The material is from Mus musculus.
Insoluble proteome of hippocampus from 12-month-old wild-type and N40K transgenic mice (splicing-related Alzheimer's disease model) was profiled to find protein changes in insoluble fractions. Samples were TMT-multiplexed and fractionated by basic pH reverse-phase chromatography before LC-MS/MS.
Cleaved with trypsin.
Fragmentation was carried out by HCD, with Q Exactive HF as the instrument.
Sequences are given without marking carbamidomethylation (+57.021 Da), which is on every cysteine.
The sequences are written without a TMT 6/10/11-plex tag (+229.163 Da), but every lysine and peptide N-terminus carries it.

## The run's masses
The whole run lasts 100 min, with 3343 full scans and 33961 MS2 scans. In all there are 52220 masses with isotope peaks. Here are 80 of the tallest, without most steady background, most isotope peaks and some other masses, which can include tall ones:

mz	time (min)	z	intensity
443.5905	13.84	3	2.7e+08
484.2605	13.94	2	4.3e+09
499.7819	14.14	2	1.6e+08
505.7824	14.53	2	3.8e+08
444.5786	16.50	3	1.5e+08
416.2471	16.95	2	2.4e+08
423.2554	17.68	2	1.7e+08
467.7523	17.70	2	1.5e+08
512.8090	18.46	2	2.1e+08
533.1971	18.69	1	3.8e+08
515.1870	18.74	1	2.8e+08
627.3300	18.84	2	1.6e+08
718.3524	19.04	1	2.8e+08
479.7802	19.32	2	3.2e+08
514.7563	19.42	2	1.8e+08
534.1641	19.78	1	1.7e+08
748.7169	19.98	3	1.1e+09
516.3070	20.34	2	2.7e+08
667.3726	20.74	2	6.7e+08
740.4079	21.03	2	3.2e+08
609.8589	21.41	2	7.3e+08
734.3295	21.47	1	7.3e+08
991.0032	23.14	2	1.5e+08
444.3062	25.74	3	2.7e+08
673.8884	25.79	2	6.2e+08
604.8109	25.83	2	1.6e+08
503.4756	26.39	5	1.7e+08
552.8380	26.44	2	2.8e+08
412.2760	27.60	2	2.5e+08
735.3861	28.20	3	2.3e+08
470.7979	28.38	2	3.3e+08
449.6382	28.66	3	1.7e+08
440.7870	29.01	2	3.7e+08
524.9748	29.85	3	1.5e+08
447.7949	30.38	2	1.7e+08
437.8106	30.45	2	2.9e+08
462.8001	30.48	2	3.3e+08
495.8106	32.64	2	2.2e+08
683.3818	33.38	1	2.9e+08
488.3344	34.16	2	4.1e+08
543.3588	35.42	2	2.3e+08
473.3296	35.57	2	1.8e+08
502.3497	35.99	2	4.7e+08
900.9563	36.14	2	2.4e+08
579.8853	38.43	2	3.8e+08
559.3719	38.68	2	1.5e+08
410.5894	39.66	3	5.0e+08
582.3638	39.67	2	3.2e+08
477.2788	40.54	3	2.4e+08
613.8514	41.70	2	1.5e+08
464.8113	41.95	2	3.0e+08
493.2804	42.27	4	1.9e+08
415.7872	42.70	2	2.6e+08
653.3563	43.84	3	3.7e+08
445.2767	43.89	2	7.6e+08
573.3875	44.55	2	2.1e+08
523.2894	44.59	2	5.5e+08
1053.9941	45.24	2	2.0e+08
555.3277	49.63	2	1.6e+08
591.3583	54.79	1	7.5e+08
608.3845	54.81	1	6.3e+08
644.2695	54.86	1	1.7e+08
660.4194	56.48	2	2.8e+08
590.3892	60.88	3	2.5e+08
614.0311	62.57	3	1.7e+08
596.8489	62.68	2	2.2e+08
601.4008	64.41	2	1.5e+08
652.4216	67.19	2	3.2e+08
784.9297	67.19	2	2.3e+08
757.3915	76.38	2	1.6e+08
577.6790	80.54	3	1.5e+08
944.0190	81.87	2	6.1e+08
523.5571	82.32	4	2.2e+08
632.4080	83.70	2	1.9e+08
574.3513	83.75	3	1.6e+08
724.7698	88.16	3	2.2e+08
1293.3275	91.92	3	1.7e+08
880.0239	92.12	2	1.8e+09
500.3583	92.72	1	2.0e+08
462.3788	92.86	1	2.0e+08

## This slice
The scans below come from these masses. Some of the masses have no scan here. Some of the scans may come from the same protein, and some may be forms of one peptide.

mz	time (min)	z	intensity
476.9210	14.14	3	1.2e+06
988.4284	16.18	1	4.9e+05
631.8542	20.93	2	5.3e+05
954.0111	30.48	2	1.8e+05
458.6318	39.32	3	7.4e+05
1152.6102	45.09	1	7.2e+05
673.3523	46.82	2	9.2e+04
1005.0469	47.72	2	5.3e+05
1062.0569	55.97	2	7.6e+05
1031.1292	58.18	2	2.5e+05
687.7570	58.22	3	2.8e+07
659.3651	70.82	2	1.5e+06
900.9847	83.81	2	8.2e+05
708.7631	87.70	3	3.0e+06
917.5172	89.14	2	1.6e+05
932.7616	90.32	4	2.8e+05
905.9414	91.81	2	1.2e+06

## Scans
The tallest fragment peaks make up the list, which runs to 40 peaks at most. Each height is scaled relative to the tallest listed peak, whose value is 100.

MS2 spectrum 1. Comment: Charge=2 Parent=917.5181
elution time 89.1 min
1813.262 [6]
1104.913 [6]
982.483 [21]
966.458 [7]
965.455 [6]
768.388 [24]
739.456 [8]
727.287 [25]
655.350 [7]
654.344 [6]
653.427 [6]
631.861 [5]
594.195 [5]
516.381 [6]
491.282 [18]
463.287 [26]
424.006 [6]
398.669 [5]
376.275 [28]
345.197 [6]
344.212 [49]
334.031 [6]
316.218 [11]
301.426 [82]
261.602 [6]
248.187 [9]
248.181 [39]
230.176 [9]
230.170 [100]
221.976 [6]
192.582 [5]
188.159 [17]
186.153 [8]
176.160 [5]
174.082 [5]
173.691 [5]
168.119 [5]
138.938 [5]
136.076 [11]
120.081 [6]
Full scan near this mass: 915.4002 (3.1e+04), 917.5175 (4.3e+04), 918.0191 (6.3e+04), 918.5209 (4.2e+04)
Best match: NFYNVDISYLK (0.85) or something unlisted (0.15)
Interpreted peaks:
- 120.081: imm(F)
- 136.076: imm(Y)
- 230.170: tag ion
- 316.218: a1
- 344.212: b1
- 376.275: y1
- 463.287: a2
- 491.282: b2
- 654.344: b3
- 739.456: y4
- 768.388: b4
- 965.455: b6-NH3
- 966.458: b6-NH3 13C
- 982.483: b6

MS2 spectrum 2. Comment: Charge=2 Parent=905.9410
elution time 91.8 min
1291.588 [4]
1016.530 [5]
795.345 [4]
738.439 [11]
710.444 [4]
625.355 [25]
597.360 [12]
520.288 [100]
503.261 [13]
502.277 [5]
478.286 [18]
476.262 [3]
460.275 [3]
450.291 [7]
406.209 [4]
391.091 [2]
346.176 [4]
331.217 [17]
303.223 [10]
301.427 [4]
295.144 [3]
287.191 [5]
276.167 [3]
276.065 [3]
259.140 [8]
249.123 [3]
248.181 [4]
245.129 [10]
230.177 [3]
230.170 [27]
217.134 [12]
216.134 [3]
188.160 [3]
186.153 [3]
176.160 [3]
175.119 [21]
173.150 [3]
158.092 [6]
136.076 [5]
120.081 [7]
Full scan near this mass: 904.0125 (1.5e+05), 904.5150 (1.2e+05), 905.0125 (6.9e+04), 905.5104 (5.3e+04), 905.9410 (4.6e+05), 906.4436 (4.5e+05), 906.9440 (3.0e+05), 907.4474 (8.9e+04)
Best match: TFFIYDCDPFTR (0.99)
Interpreted peaks:
- 120.081: imm(F)
- 136.076: imm(Y)
- 158.092: y1-NH3
- 175.119: y1
- 217.134: int(PF-CO)
- 230.170: tag ion
- 245.129: int(PF)
- 249.123: int(FT)
- 259.140: y2-NH3
- 276.065: int(DC)
- 276.167: y2
- 295.144: int(FF)
- 303.223: a1
- 331.217: b1
- 346.176: int(PFT)
- 391.091: int(DCD)
- 406.209: y3-NH3
- 450.291: a2
- 460.275: b2-H2O
- 478.286: b2
- 502.277: y4-H2O
- 503.261: y4-NH3
- 520.288: y4
- 597.360: a3
- 625.355: b3
- 710.444: a4
- 738.439: b4
- 795.345: y6
- 1016.530: b6
- 1291.588: b8

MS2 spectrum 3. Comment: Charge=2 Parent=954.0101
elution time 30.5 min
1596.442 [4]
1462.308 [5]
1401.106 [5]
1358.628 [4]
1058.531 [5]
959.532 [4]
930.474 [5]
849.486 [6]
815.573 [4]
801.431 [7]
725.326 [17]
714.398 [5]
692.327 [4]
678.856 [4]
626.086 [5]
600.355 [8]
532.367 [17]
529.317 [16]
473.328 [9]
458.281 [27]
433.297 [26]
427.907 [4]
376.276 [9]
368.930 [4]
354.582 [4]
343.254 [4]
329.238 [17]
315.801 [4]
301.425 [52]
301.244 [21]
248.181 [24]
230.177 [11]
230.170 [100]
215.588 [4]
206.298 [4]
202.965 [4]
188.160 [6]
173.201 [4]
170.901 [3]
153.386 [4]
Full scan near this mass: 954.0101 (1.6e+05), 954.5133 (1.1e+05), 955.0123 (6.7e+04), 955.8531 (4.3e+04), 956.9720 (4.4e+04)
Best match: VEAANSEQTSEVGK (0.99)
Interpreted peaks:
- 230.170: tag ion
- 301.244: a1
- 329.238: b1
- 376.276: y1
- 433.297: y2
- 458.281: b2
- 529.317: b3
- 532.367: y3
- 600.355: b4
- 714.398: b5
- 801.431: b6
- 849.486: y6
- 930.474: b7
- 959.532: y7-H2O
- 1058.531: b8
- 1358.628: b11-NH3

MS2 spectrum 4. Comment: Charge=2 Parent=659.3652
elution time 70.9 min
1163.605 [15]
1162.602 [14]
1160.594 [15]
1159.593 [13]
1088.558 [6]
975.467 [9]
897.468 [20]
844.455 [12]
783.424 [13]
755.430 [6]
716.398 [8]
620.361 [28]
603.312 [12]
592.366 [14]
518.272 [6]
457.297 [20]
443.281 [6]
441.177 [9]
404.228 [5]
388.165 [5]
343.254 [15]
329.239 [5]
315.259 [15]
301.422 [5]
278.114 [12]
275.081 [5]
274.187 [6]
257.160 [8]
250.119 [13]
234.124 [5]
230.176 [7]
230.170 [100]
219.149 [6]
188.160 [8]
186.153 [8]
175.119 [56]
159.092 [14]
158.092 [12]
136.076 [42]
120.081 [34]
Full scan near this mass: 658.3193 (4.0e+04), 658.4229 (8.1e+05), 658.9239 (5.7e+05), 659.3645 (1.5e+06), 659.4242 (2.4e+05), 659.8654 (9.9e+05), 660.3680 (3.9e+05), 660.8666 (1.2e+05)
Best match: INYYNFVR (0.99)
Interpreted peaks:
- 120.081: imm(F)
- 136.076: imm(Y)
- 158.092: y1-NH3
- 175.119: y1
- 230.170: tag ion
- 250.119: int(NY-CO)
- 257.160: y2-NH3
- 274.187: y2
- 278.114: int(NY)
- 315.259: a1
- 343.254: b1
- 404.228: y3-NH3
- 441.177: int(NYY)
- 457.297: b2
- 518.272: y4-NH3
- 592.366: a3
- 620.361: b3
- 755.430: a4
- 783.424: b4
- 897.468: b5
- 975.467: y7

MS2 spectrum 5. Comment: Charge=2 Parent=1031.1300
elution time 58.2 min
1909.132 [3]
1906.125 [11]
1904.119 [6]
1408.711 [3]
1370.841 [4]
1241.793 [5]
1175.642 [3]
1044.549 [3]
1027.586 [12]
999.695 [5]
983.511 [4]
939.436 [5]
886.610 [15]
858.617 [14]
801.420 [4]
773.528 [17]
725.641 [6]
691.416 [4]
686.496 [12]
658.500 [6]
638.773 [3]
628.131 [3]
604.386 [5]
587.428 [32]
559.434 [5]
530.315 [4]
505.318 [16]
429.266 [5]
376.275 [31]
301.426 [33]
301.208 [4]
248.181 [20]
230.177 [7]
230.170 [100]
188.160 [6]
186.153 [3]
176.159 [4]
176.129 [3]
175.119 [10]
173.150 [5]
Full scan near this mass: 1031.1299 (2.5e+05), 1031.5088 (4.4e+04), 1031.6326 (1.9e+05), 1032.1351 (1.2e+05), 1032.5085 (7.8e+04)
Best match: KVSLLQNESVEK (0.99)
Interpreted peaks:
- 230.170: tag ion
- 376.275: y1
- 505.318: y2
- 559.434: a1
- 587.428: b1
- 604.386: y3
- 658.500: a2
- 686.496: b2
- 691.416: y4
- 773.528: b3
- 858.617: a4
- 886.610: b4
- 999.695: b5
- 1044.549: y7-H2O
- 1175.642: y8
- 1241.793: b7
- 1370.841: b8

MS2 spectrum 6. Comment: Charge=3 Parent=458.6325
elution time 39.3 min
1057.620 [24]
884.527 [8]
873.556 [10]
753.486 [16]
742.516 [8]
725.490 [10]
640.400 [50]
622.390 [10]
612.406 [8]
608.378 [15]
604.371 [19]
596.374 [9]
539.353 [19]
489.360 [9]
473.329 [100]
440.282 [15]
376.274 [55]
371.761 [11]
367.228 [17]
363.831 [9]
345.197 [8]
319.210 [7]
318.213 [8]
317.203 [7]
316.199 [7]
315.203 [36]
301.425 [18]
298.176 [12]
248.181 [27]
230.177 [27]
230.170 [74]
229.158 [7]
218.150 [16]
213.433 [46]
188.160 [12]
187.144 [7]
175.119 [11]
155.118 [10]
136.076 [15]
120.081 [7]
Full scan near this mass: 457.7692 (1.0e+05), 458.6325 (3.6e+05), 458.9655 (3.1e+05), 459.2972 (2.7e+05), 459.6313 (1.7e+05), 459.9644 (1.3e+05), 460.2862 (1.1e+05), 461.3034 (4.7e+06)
Best match: SIARLMPK (0.90)
Interpreted peaks:
- 230.170: tag ion
- 317.203: b1
- 376.274: y1
- 473.329: y2
- 604.371: y3
- 640.400: b4-NH3
- 753.486: b5-NH3
- 873.556: y5
- 884.527: b6-NH3

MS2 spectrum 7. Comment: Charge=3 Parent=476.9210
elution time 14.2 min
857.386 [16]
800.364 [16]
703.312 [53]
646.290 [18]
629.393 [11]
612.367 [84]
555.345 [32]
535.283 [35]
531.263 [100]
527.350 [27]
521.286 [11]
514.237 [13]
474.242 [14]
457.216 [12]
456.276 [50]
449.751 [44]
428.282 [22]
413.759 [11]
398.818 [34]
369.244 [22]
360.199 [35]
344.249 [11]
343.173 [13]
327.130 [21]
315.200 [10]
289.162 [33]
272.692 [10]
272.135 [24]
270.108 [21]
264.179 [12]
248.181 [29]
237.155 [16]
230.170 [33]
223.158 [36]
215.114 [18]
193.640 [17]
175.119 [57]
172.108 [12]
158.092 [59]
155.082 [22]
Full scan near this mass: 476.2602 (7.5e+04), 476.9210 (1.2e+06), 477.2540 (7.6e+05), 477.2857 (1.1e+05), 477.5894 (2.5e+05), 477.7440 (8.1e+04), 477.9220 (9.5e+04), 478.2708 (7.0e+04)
Best match: RSVGPGDGNAGGR (0.99)
Interpreted peaks:
- 155.082: int(GP)
- 158.092: y1-NH3
- 175.119: y1
- 193.640: b1^2
- 215.114: y2-NH3
- 230.170: tag ion
- 237.155: b2^2
- 270.108: int(PGD)
- 272.135: y3-NH3
- 289.162: y3
- 315.200: b4^2
- 327.130: int(GPGD)
- 343.173: y4-NH3
- 360.199: y4
- 449.751: b7^2
- 456.276: b2-NH3
- 457.216: y5-NH3
- 474.242: y5
- 514.237: y6-NH3
- 531.263: y6
- 535.283: b9^2
- 555.345: b3-NH3
- 612.367: b4-NH3
- 629.393: b4
- 646.290: y7
- 703.312: y8
- 800.364: y9
- 857.386: y10

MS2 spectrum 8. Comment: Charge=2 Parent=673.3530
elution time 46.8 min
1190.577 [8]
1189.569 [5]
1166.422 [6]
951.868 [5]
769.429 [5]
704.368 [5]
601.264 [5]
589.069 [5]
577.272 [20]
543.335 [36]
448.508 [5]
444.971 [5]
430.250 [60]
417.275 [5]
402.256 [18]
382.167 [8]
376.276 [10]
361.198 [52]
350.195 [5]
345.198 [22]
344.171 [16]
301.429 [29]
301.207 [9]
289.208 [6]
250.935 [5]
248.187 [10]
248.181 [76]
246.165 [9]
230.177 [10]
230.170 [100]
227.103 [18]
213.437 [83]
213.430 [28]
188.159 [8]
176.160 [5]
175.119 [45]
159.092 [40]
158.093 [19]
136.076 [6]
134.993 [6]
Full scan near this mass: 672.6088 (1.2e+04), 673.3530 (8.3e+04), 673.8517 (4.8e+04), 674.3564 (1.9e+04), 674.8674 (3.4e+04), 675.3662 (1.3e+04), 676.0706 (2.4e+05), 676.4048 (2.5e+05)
Best match: AELPESEWR (0.99)
Interpreted peaks:
- 158.093: y1-NH3
- 159.092: imm(W)
- 175.119: y1
- 230.170: tag ion
- 301.207: b1
- 344.171: y2-NH3
- 361.198: y2
- 402.256: a2
- 430.250: b2
- 543.335: b3
- 577.272: y4
- 769.429: b5

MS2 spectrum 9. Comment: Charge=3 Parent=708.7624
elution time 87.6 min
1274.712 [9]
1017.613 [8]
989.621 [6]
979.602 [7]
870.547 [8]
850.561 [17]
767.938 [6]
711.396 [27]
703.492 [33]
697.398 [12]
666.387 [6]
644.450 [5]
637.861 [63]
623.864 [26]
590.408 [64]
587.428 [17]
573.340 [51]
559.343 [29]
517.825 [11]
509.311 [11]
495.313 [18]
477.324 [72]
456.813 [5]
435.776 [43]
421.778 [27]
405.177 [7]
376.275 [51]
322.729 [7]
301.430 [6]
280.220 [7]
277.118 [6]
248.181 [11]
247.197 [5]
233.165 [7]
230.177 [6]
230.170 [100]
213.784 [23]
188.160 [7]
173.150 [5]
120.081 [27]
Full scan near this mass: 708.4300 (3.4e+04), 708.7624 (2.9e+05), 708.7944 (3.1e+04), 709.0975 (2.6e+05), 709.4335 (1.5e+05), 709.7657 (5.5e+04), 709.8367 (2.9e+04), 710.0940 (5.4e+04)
Best match: KGPEFQEFLLTK (0.99)
Interpreted peaks:
- 120.081: imm(F)
- 230.170: tag ion
- 277.118: int(EF)
- 322.729: b2^2
- 376.275: y1
- 405.177: int(EFQ)
- 435.776: b4^2
- 477.324: y2
- 509.311: b5^2
- 573.340: b6^2
- 587.428: b1
- 590.408: y3
- 637.861: b7^2
- 644.450: b2
- 703.492: y4
- 711.396: b8^2
- 767.938: b9^2
- 850.561: y5
- 870.547: b4
- 979.602: y6
- 989.621: a5
- 1017.613: b5
- 1274.712: b7

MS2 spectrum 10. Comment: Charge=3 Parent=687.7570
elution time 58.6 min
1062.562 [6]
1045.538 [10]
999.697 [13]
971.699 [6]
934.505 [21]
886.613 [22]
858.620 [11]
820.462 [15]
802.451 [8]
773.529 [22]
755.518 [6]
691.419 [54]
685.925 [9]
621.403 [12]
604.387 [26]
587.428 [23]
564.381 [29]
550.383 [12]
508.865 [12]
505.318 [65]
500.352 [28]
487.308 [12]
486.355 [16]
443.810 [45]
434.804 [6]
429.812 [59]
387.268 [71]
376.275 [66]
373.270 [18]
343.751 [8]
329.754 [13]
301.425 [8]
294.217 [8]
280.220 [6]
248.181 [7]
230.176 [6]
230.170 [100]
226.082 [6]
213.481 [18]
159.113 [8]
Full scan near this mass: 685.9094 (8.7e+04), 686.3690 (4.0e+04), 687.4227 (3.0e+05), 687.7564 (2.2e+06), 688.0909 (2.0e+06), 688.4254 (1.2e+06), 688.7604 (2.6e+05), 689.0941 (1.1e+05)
Same neutral mass as scan 5, at another charge and at about the same time. Recurring here: scan 5's b1, b3, b4, b5, y1, y2, y3 and y4.
Best match: KVSLLQNESVEK (0.99)
Interpreted peaks:
- 230.170: tag ion
- 294.217: b1^2
- 343.751: b2^2
- 376.275: y1
- 387.268: b3^2
- 434.804: b4-H2O^2
- 443.810: b4^2
- 487.308: y2-H2O
- 500.352: b5^2
- 505.318: y2
- 564.381: b6^2
- 587.428: b1
- 604.387: y3
- 621.403: b7^2
- 685.925: b8^2
- 691.419: y4
- 755.518: b3-H2O
- 773.529: b3
- 802.451: y5-H2O
- 820.462: y5
- 858.620: a4
- 886.613: b4
- 934.505: y6
- 971.699: a5
- 999.697: b5
- 1045.538: y7-NH3
- 1062.562: y7

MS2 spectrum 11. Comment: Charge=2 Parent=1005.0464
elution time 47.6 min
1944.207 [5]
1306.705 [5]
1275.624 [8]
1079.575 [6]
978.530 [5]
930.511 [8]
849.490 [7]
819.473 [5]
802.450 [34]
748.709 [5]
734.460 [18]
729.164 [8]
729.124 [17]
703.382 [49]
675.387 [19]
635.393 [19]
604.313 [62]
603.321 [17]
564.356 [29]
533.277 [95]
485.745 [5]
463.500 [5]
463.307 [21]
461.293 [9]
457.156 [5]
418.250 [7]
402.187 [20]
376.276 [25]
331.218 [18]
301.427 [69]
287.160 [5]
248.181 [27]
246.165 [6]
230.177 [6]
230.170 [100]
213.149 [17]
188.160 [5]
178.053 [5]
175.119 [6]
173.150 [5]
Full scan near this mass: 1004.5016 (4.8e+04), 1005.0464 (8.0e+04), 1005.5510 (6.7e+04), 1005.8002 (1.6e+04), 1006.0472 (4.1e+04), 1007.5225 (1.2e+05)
Best match: TSDAVVQTEDVATSK (0.99)
Interpreted peaks:
- 230.170: tag ion
- 331.218: b1
- 376.276: y1
- 418.250: b2
- 463.307: y2
- 533.277: b3
- 564.356: y3
- 604.313: b4
- 635.393: y4
- 675.387: a5
- 703.382: b5
- 734.460: y5
- 802.450: b6
- 849.490: y6
- 930.511: b7
- 978.530: y7
- 1079.575: y8
- 1275.624: b10
- 1306.705: y10

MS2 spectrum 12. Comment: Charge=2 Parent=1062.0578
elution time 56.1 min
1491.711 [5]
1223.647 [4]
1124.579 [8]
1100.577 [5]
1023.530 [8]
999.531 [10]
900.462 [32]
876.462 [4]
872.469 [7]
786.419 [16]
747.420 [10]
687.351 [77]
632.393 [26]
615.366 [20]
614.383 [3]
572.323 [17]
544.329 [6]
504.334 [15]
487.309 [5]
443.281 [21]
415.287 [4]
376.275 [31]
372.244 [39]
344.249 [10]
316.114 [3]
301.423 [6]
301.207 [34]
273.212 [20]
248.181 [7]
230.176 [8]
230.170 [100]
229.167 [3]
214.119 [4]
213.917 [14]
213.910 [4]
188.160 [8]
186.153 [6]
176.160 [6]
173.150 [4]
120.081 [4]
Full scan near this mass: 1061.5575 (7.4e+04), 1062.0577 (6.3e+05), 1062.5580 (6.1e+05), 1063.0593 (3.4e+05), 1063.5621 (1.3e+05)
Best match: AAAEDVNVTFEDQQK (0.99)
Interpreted peaks:
- 120.081: imm(F)
- 214.119: int(VN)
- 230.170: tag ion
- 273.212: a1
- 301.207: b1
- 316.114: int(AED)
- 344.249: a2
- 372.244: b2
- 376.275: y1
- 415.287: a3
- 443.281: b3
- 487.309: y2-NH3
- 504.334: y2
- 544.329: a4
- 572.323: b4
- 614.383: y3-H2O
- 615.366: y3-NH3
- 632.393: y3
- 687.351: b5
- 747.420: y4
- 786.419: b6
- 872.469: a7
- 876.462: y5
- 900.462: b7
- 999.531: b8
- 1023.530: y6
- 1100.577: b9
- 1124.579: y7
- 1223.647: y8
- 1491.711: b12

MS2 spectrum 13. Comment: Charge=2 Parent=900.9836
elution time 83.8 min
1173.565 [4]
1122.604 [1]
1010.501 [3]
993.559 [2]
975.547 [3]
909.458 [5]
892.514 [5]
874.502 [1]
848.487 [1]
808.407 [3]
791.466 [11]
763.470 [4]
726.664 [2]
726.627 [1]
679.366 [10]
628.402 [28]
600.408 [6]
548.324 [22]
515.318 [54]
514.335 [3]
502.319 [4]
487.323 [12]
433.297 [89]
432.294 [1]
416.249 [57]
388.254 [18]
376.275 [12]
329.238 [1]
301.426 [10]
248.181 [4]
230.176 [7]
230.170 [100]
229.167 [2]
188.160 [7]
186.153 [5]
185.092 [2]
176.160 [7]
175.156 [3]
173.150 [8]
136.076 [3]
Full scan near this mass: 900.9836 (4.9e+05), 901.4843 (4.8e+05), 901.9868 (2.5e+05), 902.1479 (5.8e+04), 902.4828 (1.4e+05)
Best match: WVIYTTEMN(+0.98)GK (0.99)
Interpreted peaks:
- 136.076: imm(Y)
- 230.170: tag ion
- 376.275: y1
- 388.254: a1
- 416.249: b1
- 433.297: y2
- 487.323: a2
- 515.318: b2
- 548.324: y3
- 600.408: a3
- 628.402: b3
- 679.366: y4
- 763.470: a4
- 791.466: b4
- 808.407: y5
- 874.502: b5-H2O
- 892.514: b5
- 909.458: y6
- 975.547: b6-H2O
- 993.559: b6
- 1010.501: y7
- 1122.604: b7
- 1173.565: y8

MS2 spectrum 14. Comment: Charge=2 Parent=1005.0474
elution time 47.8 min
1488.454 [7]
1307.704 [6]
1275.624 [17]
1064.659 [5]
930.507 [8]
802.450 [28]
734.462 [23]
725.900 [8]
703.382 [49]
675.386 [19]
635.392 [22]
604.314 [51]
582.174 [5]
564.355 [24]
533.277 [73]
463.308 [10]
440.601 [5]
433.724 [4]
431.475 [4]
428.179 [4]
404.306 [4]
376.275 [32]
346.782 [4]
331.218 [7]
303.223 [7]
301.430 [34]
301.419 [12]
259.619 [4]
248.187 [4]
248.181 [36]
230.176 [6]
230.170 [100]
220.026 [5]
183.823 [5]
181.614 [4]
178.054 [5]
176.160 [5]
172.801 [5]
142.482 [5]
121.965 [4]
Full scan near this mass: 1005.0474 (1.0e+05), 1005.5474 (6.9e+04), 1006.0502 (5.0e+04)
Same precursor as scan 11 and at about the same time. The peaks in common include scan 11's b6, b7, b10, y1, y2, y3, y4 and y5.
Best match: TSDAVVQTEDVATSK (0.99)
Interpreted peaks:
- 230.170: tag ion
- 303.223: a1
- 331.218: b1
- 376.275: y1
- 463.308: y2
- 533.277: b3
- 564.355: y3
- 604.314: b4
- 635.392: y4
- 675.386: a5
- 703.382: b5
- 734.462: y5
- 802.450: b6
- 930.507: b7
- 1275.624: b10

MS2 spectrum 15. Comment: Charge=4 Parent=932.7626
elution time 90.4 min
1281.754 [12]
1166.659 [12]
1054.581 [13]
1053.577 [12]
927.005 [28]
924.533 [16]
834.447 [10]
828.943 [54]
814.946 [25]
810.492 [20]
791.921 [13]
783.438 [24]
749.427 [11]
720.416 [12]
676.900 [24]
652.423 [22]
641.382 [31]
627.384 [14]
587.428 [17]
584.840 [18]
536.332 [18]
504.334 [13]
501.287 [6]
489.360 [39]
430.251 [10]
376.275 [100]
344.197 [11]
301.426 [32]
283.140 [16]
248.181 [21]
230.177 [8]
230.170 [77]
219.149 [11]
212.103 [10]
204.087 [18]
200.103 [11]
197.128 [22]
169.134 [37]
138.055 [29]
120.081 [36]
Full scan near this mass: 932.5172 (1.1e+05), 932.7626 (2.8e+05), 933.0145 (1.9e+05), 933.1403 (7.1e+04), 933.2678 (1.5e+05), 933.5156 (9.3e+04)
Best match: KPTGEM(+15.99)NIASGCPVFVAQTVLENGTYIK (0.90)
Interpreted peaks:
- 120.081: imm(F)
- 230.170: tag ion
- 344.197: int(PVF)
- 376.275: y1
- 489.360: y2
- 587.428: b1
- 652.423: y3
- 783.438: y12^2
- 810.492: y5
- 924.533: y6
- 1053.577: y7
- 1054.581: y7 13C
- 1166.659: y8
- 1281.754: b8-CH4SO

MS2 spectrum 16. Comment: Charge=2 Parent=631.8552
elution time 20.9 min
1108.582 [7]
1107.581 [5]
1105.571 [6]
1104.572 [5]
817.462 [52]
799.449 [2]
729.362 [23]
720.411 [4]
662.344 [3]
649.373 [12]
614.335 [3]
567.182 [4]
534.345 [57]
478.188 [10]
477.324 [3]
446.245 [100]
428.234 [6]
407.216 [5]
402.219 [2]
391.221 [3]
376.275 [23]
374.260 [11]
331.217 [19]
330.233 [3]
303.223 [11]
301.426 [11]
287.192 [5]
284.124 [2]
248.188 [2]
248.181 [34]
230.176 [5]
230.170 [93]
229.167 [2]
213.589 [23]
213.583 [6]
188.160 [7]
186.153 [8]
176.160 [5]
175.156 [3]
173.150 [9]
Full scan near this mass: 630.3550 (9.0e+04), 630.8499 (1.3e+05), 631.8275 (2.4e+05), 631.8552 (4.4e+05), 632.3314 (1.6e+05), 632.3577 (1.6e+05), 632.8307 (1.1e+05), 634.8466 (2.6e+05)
Best match: TDPADGTK (0.99)
Interpreted peaks:
- 230.170: tag ion
- 284.124: int(DPA)
- 303.223: a1
- 331.217: b1
- 376.275: y1
- 428.234: b2-H2O
- 446.245: b2
- 477.324: y2
- 534.345: y3
- 614.335: b4
- 649.373: y4
- 720.411: y5
- 729.362: b5
- 799.449: y6-H2O
- 817.462: y6

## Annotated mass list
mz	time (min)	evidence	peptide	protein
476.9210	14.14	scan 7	RSVGPGDGNAGGR	Sowahc
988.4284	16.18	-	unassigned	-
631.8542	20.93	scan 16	TDPADGTK	Sowahc
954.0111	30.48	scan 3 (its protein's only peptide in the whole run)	VEAANSEQTSEVGK	Mdm4 (rests on one peptide)
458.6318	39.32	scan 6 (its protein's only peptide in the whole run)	SIARLMPK	Rilpl1 (rests on one peptide)
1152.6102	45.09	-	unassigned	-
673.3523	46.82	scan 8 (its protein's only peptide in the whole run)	AELPESEWR	Zfyve26 (rests on one peptide)
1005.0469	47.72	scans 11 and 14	TSDAVVQTEDVATSK	Apc2
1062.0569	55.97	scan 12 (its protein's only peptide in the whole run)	AAAEDVNVTFEDQQK	Pfdn4 (rests on one peptide)
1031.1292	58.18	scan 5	KVSLLQNESVEK	Traf3
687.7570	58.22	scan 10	KVSLLQNESVEK	Traf3
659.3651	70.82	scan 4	INYYNFVR	Efhc1
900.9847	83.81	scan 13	WVIYTTEMN(+0.98)GK	Ndufa12
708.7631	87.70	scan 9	KGPEFQEFLLTK	Rap1gap
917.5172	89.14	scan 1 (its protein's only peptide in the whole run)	NFYNVDISYLK	Ctsb (rests on one peptide)
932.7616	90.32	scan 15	KPTGEM(+15.99)NIASGCPVFVAQTVLENGTYIK	Traf3
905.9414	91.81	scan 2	TFFIYDCDPFTR	Efhc1

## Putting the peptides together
- Scans 2 and 4: 2 peptides of EF-hand domain-containing protein 1 (Efhc1, Q9D9T8). These scans cover residues 341-352 and 637-644 of its 648 residues.
- Scans 5, 10 and 15: 2 peptides of TNF receptor-associated factor 3 (Traf3, Q60803). These scans cover residues 272-283 and 522-549 of its 567 residues.
- Scans 7 and 16: 2 peptides of Ankyrin repeat domain-containing protein SOWAHC (Sowahc, Q8C0J6). These scans cover residues 62-69 and 210-222 of its 512 residues.